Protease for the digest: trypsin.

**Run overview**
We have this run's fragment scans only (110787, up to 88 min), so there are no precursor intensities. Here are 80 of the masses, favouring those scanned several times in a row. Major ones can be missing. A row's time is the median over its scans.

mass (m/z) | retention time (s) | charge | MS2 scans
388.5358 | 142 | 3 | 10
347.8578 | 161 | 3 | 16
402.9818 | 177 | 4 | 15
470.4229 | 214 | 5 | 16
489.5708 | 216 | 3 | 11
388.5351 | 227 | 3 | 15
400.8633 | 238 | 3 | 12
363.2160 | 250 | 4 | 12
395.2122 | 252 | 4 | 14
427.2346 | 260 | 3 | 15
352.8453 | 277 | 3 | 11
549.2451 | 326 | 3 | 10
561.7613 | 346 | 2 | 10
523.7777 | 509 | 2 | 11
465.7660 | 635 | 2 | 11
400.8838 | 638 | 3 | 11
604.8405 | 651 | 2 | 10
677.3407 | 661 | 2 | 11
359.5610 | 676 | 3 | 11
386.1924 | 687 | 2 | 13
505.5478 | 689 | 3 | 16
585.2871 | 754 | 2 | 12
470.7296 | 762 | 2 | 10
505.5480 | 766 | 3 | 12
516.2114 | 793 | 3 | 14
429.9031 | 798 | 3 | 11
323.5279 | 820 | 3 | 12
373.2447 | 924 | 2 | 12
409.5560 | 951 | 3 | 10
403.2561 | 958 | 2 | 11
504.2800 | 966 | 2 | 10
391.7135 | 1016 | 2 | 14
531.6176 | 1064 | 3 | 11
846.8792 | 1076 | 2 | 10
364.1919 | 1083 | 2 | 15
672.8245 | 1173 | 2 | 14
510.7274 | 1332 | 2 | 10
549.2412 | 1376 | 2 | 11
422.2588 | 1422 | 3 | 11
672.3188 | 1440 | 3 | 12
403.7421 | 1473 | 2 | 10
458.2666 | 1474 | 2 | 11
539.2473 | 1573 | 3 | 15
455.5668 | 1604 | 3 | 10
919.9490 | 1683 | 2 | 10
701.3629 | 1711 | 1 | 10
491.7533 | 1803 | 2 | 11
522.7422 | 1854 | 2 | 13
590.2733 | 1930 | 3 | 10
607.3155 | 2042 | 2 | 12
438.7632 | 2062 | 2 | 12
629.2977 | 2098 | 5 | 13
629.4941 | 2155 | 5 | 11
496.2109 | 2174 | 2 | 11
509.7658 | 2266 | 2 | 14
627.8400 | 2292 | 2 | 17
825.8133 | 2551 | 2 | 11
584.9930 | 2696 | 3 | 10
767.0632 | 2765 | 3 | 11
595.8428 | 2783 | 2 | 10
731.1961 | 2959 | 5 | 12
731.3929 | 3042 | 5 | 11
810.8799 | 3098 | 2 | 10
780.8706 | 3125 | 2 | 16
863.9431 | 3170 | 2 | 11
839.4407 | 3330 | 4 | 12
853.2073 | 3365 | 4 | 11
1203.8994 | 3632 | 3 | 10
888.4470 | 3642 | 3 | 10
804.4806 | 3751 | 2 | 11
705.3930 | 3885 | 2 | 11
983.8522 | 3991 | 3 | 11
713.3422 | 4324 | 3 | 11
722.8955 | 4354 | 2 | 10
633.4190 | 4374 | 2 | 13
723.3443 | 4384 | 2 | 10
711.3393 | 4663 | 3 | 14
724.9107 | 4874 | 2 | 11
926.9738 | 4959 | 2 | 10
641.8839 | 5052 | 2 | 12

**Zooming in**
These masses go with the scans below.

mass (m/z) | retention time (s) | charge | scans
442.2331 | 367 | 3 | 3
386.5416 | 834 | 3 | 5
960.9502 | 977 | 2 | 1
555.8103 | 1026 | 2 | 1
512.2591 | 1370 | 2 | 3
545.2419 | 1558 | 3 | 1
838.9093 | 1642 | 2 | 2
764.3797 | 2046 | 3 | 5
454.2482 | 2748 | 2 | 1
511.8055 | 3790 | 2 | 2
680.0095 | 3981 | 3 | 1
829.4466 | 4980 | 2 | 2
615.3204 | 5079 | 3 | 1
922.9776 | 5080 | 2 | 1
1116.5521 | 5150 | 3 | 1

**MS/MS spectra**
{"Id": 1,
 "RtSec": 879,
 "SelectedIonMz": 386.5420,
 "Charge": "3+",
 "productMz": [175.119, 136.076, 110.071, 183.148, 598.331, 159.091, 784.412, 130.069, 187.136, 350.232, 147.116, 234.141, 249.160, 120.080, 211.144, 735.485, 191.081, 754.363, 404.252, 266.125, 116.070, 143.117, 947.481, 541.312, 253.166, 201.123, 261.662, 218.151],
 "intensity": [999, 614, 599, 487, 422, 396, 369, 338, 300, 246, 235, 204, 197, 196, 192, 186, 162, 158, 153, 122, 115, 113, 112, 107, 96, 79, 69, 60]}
Matched peaks: [(234.141, "y2 +SK"), (404.252, "y4 +AV"), (541.312, "y5 +H"), (598.331, "y6 +G"), (784.412, "y7 +W"), (947.481, "y8 +Y"), (211.144, "b2 +PL"), (754.363, "b6"), (183.148, "a2"), (266.125, "int. GHA"), (110.071, "immonium H"), (136.076, "immonium Y"), (159.091, "immonium W")]
Candidate: PLYWGHAVSK, probability 99%

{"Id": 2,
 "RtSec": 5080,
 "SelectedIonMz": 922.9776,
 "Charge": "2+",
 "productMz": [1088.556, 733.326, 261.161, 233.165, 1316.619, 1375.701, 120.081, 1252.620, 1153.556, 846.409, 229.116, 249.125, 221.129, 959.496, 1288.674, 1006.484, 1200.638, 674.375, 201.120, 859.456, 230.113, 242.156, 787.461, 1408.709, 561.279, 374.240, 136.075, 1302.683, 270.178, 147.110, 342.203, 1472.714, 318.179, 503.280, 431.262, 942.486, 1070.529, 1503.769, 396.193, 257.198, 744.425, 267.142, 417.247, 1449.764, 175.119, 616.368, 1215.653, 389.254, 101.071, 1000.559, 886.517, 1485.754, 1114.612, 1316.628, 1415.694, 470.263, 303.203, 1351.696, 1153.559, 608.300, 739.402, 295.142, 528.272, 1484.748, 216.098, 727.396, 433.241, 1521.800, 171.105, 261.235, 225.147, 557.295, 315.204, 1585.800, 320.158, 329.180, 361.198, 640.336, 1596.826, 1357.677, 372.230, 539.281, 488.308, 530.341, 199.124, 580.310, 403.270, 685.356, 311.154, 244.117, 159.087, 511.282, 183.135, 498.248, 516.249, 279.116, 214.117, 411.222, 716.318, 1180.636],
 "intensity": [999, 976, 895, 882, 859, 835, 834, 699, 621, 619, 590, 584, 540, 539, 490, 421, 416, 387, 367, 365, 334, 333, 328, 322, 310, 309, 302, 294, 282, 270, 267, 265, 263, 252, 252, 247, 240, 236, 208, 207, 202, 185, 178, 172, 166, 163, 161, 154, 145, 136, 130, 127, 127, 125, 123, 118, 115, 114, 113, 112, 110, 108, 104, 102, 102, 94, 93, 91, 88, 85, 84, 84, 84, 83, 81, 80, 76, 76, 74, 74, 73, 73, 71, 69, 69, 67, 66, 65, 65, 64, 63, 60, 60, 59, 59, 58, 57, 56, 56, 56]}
Matched peaks: [(175.119, "y1 +R"), (361.198, "y2 +W"), (561.279, "y4 +EA"), (733.326, "y6 +GD"), (846.409, "y7 +I"), (959.496, "y8 +L"), (1088.556, "y9 +Q[Deamidated]"), (1288.674, "y11 +SI"), (1375.701, "y12 +S"), (1503.769, "y13 +Q"), (229.116, "b2 +DL"), (342.203, "b3 +L"), (470.263, "b4 +Q"), (557.295, "b5 +S"), (1484.748, "b14"), (1070.529, "y9-H2O"), (1357.677, "y12-H2O"), (1485.754, "y13-H2O"), (539.281, "b5-H2O"), (739.402, "b7-H2O"), (201.120, "a2"), (329.180, "int. LQS"), (101.071, "immonium Q")]
Candidate: DLLQSSIQ[Deamidated]LIGDEAWR, probability 95%

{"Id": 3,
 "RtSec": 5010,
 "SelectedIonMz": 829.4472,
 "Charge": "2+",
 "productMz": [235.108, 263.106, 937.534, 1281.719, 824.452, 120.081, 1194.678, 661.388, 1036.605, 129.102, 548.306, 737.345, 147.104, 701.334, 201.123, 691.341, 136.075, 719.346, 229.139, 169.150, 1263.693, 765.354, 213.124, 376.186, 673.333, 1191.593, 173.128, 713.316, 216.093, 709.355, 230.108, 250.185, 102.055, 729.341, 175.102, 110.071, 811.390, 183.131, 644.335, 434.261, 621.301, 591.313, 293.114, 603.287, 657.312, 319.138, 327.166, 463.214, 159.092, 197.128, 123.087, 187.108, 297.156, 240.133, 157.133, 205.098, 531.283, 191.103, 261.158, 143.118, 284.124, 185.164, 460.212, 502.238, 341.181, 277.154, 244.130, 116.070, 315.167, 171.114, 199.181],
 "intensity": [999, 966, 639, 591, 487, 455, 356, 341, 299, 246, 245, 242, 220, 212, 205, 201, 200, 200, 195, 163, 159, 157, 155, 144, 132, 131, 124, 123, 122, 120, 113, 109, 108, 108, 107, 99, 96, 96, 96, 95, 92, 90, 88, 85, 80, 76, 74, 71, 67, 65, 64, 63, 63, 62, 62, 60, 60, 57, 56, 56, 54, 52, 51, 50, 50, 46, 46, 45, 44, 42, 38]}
Matched peaks: none made
Candidate: unassigned
Part of the spectrum fits: DFLSGTVLYLNSLSK/2 at m/z 828.95, with b3 376.186, y4 434.261, y5 548.306, y6 661.388, y7 824.452, y8 937.534, y9 1036.605, y11 1194.678

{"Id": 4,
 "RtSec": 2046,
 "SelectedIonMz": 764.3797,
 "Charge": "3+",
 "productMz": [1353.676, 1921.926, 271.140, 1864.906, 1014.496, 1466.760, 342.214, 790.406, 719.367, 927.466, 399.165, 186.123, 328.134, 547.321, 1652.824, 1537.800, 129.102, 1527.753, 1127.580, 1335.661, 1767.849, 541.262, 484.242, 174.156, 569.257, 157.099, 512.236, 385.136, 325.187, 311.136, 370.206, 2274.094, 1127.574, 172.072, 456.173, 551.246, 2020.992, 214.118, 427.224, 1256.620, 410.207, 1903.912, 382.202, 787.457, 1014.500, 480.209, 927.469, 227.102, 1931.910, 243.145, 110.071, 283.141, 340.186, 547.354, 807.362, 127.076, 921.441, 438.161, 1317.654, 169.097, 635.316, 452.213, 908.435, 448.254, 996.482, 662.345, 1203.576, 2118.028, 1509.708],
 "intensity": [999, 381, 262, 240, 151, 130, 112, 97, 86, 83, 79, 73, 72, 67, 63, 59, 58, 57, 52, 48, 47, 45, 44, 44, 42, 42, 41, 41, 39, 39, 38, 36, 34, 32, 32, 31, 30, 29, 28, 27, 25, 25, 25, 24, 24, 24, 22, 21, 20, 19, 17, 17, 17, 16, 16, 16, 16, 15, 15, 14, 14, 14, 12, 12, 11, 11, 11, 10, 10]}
Matched peaks: [(448.254, "y4"), (547.321, "y5 +V"), (662.345, "y6 +D"), (719.367, "y7 +G"), (790.406, "y8 +A"), (927.466, "y9 +H"), (1014.496, "y10 +S"), (1127.580, "y11 +I"), (1256.620, "y12 +E"), (1353.676, "y13 +P"), (1466.760, "y14 +L"), (1537.800, "y15 +A"), (1652.824, "y16 +D"), (1767.849, "y17 +D"), (1864.906, "y18 +P"), (1921.926, "y19 +G"), (2020.992, "y20 +V"), (157.099, "b2 +VG"), (271.140, "b3 +N"), (370.206, "b4 +V"), (996.482, "y10-H2O"), (1335.661, "y13-H2O"), (1903.912, "y19-H2O"), (2118.028, "y21-NH3"), (410.207, "b5-NH3"), (807.362, "b9-H2O"), (129.102, "a2"), (243.145, "a3"), (342.214, "a4"), (172.072, "int. GN"), (186.123, "int. NV-CO"), (214.118, "int. NV"), (227.102, "int. PE"), (340.186, "int. LPE"), (385.136, "int. GPDD"), (512.236, "int. PDDAL"), (635.316, "int. PEISHA"), (110.071, "immonium H")]
Candidate: VGNVGPDDALPEISHAGDVATTR, probability 99%

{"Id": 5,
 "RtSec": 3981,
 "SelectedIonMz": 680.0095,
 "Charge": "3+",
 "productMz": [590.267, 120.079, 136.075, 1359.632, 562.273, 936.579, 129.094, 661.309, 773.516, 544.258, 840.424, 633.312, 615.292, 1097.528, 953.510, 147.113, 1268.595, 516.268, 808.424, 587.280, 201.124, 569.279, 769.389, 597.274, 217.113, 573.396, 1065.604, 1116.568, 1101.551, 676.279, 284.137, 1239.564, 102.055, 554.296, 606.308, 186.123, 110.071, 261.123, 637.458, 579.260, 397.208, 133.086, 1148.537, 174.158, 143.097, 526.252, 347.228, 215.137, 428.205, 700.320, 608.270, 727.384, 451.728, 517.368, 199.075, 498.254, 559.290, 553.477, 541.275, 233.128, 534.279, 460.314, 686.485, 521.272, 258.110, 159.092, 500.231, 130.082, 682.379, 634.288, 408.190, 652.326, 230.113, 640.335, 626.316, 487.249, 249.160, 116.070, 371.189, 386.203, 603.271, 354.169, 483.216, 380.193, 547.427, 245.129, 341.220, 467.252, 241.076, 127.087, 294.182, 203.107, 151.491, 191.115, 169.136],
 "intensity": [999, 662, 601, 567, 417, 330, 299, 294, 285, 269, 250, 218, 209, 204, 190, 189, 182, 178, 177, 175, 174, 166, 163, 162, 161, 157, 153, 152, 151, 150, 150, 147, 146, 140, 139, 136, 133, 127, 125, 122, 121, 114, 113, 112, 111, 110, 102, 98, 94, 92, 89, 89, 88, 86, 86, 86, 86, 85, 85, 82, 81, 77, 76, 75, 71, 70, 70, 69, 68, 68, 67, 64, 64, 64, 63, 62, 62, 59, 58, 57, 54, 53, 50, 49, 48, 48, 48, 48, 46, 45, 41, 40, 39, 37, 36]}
Matched peaks: [(147.113, "y1 +K"), (347.228, "y3 +SI"), (460.314, "y4 +L"), (573.396, "y5 +L"), (686.485, "y6 +L"), (773.516, "y7 +S"), (936.579, "y8 +Y"), (1065.604, "y9 +E"), (258.110, "b2 +QE"), (371.189, "b3 +I"), (500.231, "b4 +E"), (354.169, "b3-NH3"), (483.216, "b4-NH3"), (230.113, "a2"), (102.055, "immonium E"), (136.075, "immonium Y")]
Candidate: QEIECQNQEYSLLLSIK, probability 99%

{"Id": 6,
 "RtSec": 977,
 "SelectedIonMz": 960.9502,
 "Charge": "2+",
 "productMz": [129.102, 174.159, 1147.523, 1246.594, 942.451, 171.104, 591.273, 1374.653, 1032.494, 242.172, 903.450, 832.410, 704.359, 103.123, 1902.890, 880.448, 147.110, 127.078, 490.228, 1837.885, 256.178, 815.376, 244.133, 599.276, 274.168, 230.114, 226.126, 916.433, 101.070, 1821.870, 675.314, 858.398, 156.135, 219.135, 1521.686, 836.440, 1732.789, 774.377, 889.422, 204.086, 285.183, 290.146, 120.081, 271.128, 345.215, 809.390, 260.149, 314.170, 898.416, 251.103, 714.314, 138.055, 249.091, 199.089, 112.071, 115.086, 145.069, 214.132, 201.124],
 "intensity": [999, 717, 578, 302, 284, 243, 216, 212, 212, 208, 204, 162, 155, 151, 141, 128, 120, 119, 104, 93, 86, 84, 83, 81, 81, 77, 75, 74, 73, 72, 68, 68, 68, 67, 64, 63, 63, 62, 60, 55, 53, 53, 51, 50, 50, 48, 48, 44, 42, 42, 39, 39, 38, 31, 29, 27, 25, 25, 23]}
Matched peaks: [(290.146, "y2 +DR"), (490.228, "y4 +AE"), (591.273, "y5 +T"), (704.359, "y6 +L"), (832.410, "y7 +Q"), (903.450, "y8 +A"), (1032.494, "y9 +E"), (1147.523, "y10 +D"), (1246.594, "y11 +V"), (1374.653, "y12 +Q"), (1521.686, "y13 +M[Oxidation]"), (675.314, "b6"), (774.377, "b7 +V"), (1732.789, "y15-H2O"), (101.070, "immonium Q")]
Candidate: LGQTM[Oxidation]QVDEAQLTAEDR, probability 99%

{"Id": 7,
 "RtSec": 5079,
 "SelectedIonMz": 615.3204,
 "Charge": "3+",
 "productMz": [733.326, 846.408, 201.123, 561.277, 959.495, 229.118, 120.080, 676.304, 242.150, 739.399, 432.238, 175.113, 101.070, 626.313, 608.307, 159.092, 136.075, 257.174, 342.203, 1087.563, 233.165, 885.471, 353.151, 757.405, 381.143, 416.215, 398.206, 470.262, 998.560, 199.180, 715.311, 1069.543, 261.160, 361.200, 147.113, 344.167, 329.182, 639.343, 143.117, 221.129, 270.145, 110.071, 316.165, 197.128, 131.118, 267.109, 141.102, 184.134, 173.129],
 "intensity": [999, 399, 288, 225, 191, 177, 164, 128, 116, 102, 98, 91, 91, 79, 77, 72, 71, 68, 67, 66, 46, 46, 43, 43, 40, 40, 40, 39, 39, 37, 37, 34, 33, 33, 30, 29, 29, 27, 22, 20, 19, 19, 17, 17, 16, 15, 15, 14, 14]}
Relative to scan 2, the neutral mass is about 1.00 Da lighter. The peaks in common include that scan's b2, b3, b4, y2, y4, y6, y7 and y8. Shifted by that mass: that scan's y9 to 1087.563.
Matched peaks: [(361.200, "y2 +WR"), (432.238, "y3 +A"), (561.277, "y4 +E"), (676.304, "y5 +D"), (733.326, "y6 +G"), (846.408, "y7 +I"), (959.495, "y8 +L"), (1087.563, "y9 +Q"), (229.118, "b2 +DL"), (342.203, "b3 +L"), (470.262, "b4 +Q"), (757.405, "b7 +SSI"), (885.471, "b8 +Q"), (998.560, "b9 +L"), (344.167, "y2-NH3"), (715.311, "y6-H2O"), (1069.543, "y9-H2O"), (626.313, "b6-H2O"), (739.399, "b7-H2O"), (201.123, "a2"), (242.150, "int. LQ"), (329.182, "int. LQS"), (416.215, "int. LQSS"), (101.070, "immonium Q"), (159.092, "immonium W")]
Candidate: DLLQSSIQLIGDEAWR, probability 99%

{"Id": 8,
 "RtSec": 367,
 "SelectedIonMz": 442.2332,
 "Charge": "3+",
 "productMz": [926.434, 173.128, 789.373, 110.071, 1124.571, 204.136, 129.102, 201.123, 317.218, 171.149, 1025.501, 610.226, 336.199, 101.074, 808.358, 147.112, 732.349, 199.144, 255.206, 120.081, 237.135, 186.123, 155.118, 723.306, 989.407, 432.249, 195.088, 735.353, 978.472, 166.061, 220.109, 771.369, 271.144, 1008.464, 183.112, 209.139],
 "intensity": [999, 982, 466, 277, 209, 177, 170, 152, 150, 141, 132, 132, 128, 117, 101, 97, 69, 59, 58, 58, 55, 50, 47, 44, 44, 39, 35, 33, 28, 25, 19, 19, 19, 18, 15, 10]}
Matched peaks: [(147.112, "y1 +K"), (204.136, "y2 +G"), (317.218, "y3 +L"), (432.249, "y4 +D"), (732.349, "y7 +GQD"), (789.373, "y8 +G"), (926.434, "y9 +H"), (1025.501, "y10 +V"), (1124.571, "y11 +V"), (201.123, "b2 +TV"), (1008.464, "b10"), (129.102, "y1-H2O"), (186.123, "y2-H2O"), (771.369, "y8-H2O"), (183.112, "b2-H2O"), (173.128, "a2"), (171.149, "int. VV-CO"), (195.088, "int. HG"), (199.144, "int. VV"), (209.139, "int. VH-CO"), (237.135, "int. VH"), (110.071, "immonium H")]
Candidate: TVVVHGGQDDLGK, probability 99%

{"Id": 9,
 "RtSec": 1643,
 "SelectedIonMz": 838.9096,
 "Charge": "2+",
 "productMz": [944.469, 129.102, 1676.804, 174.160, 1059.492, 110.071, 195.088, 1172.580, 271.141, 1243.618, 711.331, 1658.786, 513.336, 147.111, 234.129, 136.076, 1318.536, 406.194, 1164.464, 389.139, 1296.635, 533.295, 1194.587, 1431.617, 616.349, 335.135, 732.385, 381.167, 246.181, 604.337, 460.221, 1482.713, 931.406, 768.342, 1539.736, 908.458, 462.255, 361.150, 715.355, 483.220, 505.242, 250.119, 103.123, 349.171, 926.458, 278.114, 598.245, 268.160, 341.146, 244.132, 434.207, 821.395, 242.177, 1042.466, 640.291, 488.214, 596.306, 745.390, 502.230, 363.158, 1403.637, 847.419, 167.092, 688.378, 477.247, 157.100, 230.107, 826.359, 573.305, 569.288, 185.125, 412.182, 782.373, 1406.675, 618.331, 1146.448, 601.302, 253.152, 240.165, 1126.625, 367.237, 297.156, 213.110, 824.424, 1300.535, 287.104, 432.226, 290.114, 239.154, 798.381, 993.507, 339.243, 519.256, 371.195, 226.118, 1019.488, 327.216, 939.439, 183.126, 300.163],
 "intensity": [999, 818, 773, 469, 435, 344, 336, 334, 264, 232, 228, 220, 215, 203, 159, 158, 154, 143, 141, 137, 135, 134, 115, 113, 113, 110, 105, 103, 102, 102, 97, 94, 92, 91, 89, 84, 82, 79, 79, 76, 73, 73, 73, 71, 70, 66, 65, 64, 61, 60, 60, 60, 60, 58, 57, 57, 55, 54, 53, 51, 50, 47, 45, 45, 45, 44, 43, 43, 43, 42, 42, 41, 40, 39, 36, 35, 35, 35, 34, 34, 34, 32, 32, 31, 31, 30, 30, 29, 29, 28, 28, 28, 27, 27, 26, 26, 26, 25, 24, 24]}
Matched peaks: [(147.111, "y1 +K"), (349.171, "y3 +DS"), (462.255, "y4 +I"), (533.295, "y5 +A"), (604.337, "y6 +A"), (732.385, "y7 +Q"), (847.419, "y8 +D"), (944.469, "y9 +P"), (1059.492, "y10 +D"), (1172.580, "y11 +L"), (1243.618, "y12 +A"), (1406.675, "y13 +Y"), (157.100, "b2 +VG"), (271.141, "b3 +N"), (434.207, "b4 +Y"), (505.242, "b5 +A"), (618.331, "b6 +L"), (715.355, "y7-NH3"), (926.458, "y9-H2O"), (1042.466, "y10-NH3"), (488.214, "b5-NH3"), (601.302, "b6-NH3"), (129.102, "a2"), (477.247, "a5"), (1676.804, "precursor"), (335.135, "int. GNY"), (341.146, "int. PDQ"), (371.195, "int. AAID"), (412.182, "int. PDQA"), (483.220, "int. PDQAA"), (596.306, "int. PDQAAI"), (136.076, "immonium Y")]
Candidate: VGNYALDPDQAAIDSK, probability 99%

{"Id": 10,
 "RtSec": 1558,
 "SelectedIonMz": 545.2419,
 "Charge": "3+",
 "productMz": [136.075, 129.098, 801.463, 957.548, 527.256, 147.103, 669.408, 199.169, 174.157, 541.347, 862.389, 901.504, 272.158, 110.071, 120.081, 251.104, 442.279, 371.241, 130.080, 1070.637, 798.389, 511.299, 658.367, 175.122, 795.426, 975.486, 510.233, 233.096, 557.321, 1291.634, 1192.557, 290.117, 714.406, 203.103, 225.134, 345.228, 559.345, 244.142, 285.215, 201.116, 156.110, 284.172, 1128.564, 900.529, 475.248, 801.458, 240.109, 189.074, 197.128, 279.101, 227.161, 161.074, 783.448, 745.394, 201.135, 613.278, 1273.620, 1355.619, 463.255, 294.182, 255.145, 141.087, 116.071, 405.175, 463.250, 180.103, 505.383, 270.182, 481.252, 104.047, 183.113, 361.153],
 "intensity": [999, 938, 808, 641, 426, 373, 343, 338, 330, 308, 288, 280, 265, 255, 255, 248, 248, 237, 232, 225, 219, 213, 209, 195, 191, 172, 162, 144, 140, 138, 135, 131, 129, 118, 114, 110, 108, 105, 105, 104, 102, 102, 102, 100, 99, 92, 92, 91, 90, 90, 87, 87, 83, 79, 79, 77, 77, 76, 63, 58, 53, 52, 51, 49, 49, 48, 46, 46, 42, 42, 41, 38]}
Matched peaks: [(175.122, "y1 +R"), (371.241, "y3 +PV"), (557.321, "y4 +W"), (658.367, "y5 +T"), (795.426, "y6 +H"), (1192.557, "y9 +SM[Oxidation]Y"), (1355.619, "y10 +Y"), (279.101, "b2 +YD"), (1128.564, "y9-CH4SO"), (251.104, "a2"), (110.071, "immonium H"), (136.075, "immonium Y")]
Candidate: YDYSM[Oxidation]YHTWPVR, probability 99%

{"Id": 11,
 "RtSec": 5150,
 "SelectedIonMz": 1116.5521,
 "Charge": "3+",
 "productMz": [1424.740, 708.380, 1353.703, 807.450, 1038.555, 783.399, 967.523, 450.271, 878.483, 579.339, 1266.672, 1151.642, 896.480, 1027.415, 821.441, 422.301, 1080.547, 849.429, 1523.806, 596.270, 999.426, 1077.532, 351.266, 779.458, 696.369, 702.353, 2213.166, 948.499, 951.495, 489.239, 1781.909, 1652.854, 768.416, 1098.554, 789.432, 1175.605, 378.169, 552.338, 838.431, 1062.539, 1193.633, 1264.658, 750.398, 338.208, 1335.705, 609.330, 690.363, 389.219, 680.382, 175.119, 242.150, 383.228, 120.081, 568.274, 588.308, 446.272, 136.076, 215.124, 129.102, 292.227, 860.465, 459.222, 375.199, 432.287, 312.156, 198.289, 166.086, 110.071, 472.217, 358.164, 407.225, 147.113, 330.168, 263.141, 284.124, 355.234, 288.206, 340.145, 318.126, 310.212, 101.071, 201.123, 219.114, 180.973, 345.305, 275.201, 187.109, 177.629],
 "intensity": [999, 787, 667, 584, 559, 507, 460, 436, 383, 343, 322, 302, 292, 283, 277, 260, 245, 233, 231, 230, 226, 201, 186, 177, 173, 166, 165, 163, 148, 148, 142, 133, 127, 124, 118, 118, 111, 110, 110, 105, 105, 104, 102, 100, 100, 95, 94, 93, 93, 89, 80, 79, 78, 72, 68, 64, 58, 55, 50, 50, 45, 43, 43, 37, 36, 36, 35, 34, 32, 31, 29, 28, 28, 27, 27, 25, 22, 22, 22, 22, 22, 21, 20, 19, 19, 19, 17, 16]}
Matched peaks: none made
Candidate: unknown

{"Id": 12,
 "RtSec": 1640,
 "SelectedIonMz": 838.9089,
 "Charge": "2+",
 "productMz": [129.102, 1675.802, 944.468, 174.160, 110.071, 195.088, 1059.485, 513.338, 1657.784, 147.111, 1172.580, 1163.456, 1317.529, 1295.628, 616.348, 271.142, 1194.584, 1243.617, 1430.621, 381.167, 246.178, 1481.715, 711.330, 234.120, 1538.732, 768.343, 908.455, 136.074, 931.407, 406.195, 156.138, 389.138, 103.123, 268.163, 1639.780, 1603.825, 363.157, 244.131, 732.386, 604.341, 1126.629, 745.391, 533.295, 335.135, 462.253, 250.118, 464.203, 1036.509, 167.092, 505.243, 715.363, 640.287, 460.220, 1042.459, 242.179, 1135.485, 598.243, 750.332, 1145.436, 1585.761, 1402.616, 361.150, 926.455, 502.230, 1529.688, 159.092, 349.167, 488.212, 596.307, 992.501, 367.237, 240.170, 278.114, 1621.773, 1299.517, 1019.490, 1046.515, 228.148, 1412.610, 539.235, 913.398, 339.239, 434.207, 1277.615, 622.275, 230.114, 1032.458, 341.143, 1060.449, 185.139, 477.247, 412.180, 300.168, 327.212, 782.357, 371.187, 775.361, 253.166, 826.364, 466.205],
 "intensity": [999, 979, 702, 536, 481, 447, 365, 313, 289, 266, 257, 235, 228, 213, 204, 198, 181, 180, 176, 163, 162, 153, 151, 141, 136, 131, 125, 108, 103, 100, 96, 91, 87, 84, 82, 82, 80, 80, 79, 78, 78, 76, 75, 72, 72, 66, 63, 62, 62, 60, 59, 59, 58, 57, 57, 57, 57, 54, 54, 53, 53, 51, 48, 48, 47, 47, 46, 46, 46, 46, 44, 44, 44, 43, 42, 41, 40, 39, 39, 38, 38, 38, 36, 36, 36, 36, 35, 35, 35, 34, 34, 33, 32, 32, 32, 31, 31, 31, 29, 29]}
The same precursor as scan 9 and at about the same time. Shared peaks include scan 9's y4, y5, y6, y7, y9, y10, y11 and y12.
Matched peaks: [(147.111, "y1 +K"), (349.167, "y3 +DS"), (462.253, "y4 +I"), (533.295, "y5 +A"), (604.341, "y6 +A"), (732.386, "y7 +Q"), (944.468, "y9 +PD"), (1059.485, "y10 +D"), (1172.580, "y11 +L"), (1243.617, "y12 +A"), (271.142, "b3 +VGN"), (434.207, "b4 +Y"), (505.243, "b5 +A"), (715.363, "y7-NH3"), (926.455, "y9-H2O"), (1042.459, "y10-NH3"), (488.212, "b5-NH3"), (129.102, "a2"), (477.247, "a5"), (335.135, "int. GNY"), (341.143, "int. PDQ"), (412.180, "int. PDQA"), (596.307, "int. PDQAAI"), (136.074, "immonium Y")]
Candidate: VGNYALDPDQAAIDSK, probability 99%

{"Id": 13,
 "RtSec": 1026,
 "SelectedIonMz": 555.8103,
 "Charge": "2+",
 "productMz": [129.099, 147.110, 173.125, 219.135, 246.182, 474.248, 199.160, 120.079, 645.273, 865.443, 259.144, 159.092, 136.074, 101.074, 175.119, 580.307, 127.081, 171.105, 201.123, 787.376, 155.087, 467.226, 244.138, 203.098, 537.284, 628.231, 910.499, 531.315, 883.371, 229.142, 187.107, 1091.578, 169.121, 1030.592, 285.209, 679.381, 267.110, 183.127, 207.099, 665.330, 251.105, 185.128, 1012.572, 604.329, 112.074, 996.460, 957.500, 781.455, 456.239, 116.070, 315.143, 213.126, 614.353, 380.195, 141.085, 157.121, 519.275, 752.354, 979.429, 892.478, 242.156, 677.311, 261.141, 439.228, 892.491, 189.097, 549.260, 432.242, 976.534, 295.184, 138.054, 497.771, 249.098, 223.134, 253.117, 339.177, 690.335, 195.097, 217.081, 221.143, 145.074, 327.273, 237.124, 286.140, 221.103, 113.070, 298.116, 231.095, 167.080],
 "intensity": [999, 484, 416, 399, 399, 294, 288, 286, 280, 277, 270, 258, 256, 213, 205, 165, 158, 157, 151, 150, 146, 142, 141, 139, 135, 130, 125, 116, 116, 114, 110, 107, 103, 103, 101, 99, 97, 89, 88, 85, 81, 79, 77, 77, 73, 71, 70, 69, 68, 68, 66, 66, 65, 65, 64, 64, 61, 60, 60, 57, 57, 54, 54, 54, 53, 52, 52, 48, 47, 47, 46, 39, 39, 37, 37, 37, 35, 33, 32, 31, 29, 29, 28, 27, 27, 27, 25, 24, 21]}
Matched peaks: [(246.182, "y2 +VK"), (432.242, "y4 +AD"), (531.315, "y5 +V"), (781.455, "y7 +HL"), (910.499, "y8 +E"), (201.123, "b2 +SI"), (467.226, "b4 +EH"), (580.307, "b5 +L"), (679.381, "b6 +V"), (865.443, "b8 +AD"), (892.491, "y8-H2O"), (439.228, "a4")]
Candidate: SIEHLVADVK, probability 99%

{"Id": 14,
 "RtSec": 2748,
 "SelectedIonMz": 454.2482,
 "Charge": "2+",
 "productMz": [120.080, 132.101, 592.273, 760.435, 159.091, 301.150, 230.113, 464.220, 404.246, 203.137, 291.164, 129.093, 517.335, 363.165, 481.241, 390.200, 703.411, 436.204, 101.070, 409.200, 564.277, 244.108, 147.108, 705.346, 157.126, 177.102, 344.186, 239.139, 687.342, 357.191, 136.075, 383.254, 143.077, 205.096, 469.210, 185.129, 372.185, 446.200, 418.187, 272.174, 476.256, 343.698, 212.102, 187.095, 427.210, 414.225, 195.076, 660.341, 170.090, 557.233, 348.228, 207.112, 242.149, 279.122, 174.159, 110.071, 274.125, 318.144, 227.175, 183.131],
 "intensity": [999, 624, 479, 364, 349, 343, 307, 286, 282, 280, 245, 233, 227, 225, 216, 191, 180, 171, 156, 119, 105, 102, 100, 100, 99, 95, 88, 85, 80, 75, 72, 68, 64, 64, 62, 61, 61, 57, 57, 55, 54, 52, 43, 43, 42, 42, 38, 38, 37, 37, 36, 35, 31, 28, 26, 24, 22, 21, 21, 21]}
Matched peaks: [(132.101, "y1 +L"), (203.137, "y2 +A"), (230.113, "b2 +TQ"), (301.150, "b3 +A"), (464.220, "b4 +Y"), (592.273, "b5 +Q"), (705.346, "b6 +L"), (185.129, "y2-H2O"), (212.102, "b2-H2O"), (446.200, "b4-H2O"), (687.342, "b6-H2O"), (564.277, "a5"), (363.165, "int. QAY"), (101.070, "immonium Q"), (136.075, "immonium Y")]
Candidate: TQAYQLAL, probability 99%

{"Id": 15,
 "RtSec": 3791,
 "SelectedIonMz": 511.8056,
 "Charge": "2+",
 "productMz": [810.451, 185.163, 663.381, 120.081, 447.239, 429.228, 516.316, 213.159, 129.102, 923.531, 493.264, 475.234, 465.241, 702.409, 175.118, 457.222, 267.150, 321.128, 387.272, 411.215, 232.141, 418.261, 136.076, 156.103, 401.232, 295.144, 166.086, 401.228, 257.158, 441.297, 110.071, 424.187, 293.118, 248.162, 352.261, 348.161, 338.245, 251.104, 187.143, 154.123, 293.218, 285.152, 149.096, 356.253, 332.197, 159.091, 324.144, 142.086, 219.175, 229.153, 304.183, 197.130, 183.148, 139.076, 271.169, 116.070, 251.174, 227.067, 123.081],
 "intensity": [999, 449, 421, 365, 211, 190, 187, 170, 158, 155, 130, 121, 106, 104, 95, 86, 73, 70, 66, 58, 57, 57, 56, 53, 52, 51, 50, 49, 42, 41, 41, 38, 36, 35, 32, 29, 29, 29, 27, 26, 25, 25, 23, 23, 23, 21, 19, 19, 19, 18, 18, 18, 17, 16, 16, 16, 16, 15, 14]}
Matched peaks: [(175.118, "y1 +R"), (387.272, "y3 +LV"), (516.316, "y4 +E"), (663.381, "y5 +F"), (332.197, "y5^2"), (810.451, "y6 +F"), (923.531, "y7 +L"), (213.159, "b2 +VL"), (257.158, "y2-NH3"), (185.163, "a2"), (267.150, "int. FF-CO"), (295.144, "int. FF"), (424.187, "int. FFE"), (120.081, "immonium F")]
Candidate: VLFFELVR, probability 99%

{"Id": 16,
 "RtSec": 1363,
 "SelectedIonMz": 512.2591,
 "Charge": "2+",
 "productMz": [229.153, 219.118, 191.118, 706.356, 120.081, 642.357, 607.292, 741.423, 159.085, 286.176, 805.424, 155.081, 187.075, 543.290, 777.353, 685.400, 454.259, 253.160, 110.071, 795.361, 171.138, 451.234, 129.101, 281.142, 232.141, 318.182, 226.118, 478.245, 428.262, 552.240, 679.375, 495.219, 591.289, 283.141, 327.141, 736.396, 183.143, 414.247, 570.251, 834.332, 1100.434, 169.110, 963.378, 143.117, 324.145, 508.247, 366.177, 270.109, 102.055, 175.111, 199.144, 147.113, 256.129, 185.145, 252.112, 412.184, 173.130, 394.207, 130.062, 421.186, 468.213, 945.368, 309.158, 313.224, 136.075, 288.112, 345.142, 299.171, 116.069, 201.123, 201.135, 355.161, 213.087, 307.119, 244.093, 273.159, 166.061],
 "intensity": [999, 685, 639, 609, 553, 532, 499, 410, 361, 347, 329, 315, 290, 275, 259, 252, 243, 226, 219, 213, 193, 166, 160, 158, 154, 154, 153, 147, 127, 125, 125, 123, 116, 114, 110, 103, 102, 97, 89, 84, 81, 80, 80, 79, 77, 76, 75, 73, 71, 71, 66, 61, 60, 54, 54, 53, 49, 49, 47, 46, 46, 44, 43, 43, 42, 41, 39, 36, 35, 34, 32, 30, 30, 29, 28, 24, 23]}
Matched peaks: [(229.153, "y2 +PI"), (286.176, "y3 +G"), (454.259, "y5 +PA"), (679.375, "y8 +PAG"), (736.396, "y9 +G"), (187.075, "b2 +GE"), (345.142, "b4 +TG"), (570.251, "b7 +PAG"), (795.361, "b10 +PAG"), (270.109, "b3-H2O"), (495.219, "b6-H2O"), (552.240, "b7-H2O"), (777.353, "b10-H2O"), (226.118, "int. GPA"), (256.129, "int. TGP"), (283.141, "int. GPAG"), (394.207, "int. PAGPA"), (102.055, "immonium E")]
Candidate: GETGPAGPAGPI, probability 99%

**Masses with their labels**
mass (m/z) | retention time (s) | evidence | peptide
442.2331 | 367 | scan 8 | TVVVHGGQDDLGK
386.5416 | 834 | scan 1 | PLYWGHAVSK
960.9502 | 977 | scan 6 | LGQTM[Oxidation]QVDEAQLTAEDR
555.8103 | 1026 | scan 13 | SIEHLVADVK
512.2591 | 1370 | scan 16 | GETGPAGPAGPI
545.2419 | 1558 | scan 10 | YDYSM[Oxidation]YHTWPVR
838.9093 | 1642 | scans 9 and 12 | VGNYALDPDQAAIDSK
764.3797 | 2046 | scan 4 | VGNVGPDDALPEISHAGDVATTR
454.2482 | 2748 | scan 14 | TQAYQLAL
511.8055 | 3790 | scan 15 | VLFFELVR
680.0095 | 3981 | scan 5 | QEIECQNQEYSLLLSIK
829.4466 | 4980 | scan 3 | unknown
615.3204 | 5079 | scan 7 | DLLQSSIQLIGDEAWR
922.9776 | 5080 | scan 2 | DLLQSSIQ[Deamidated]LIGDEAWR
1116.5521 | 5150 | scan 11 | unknown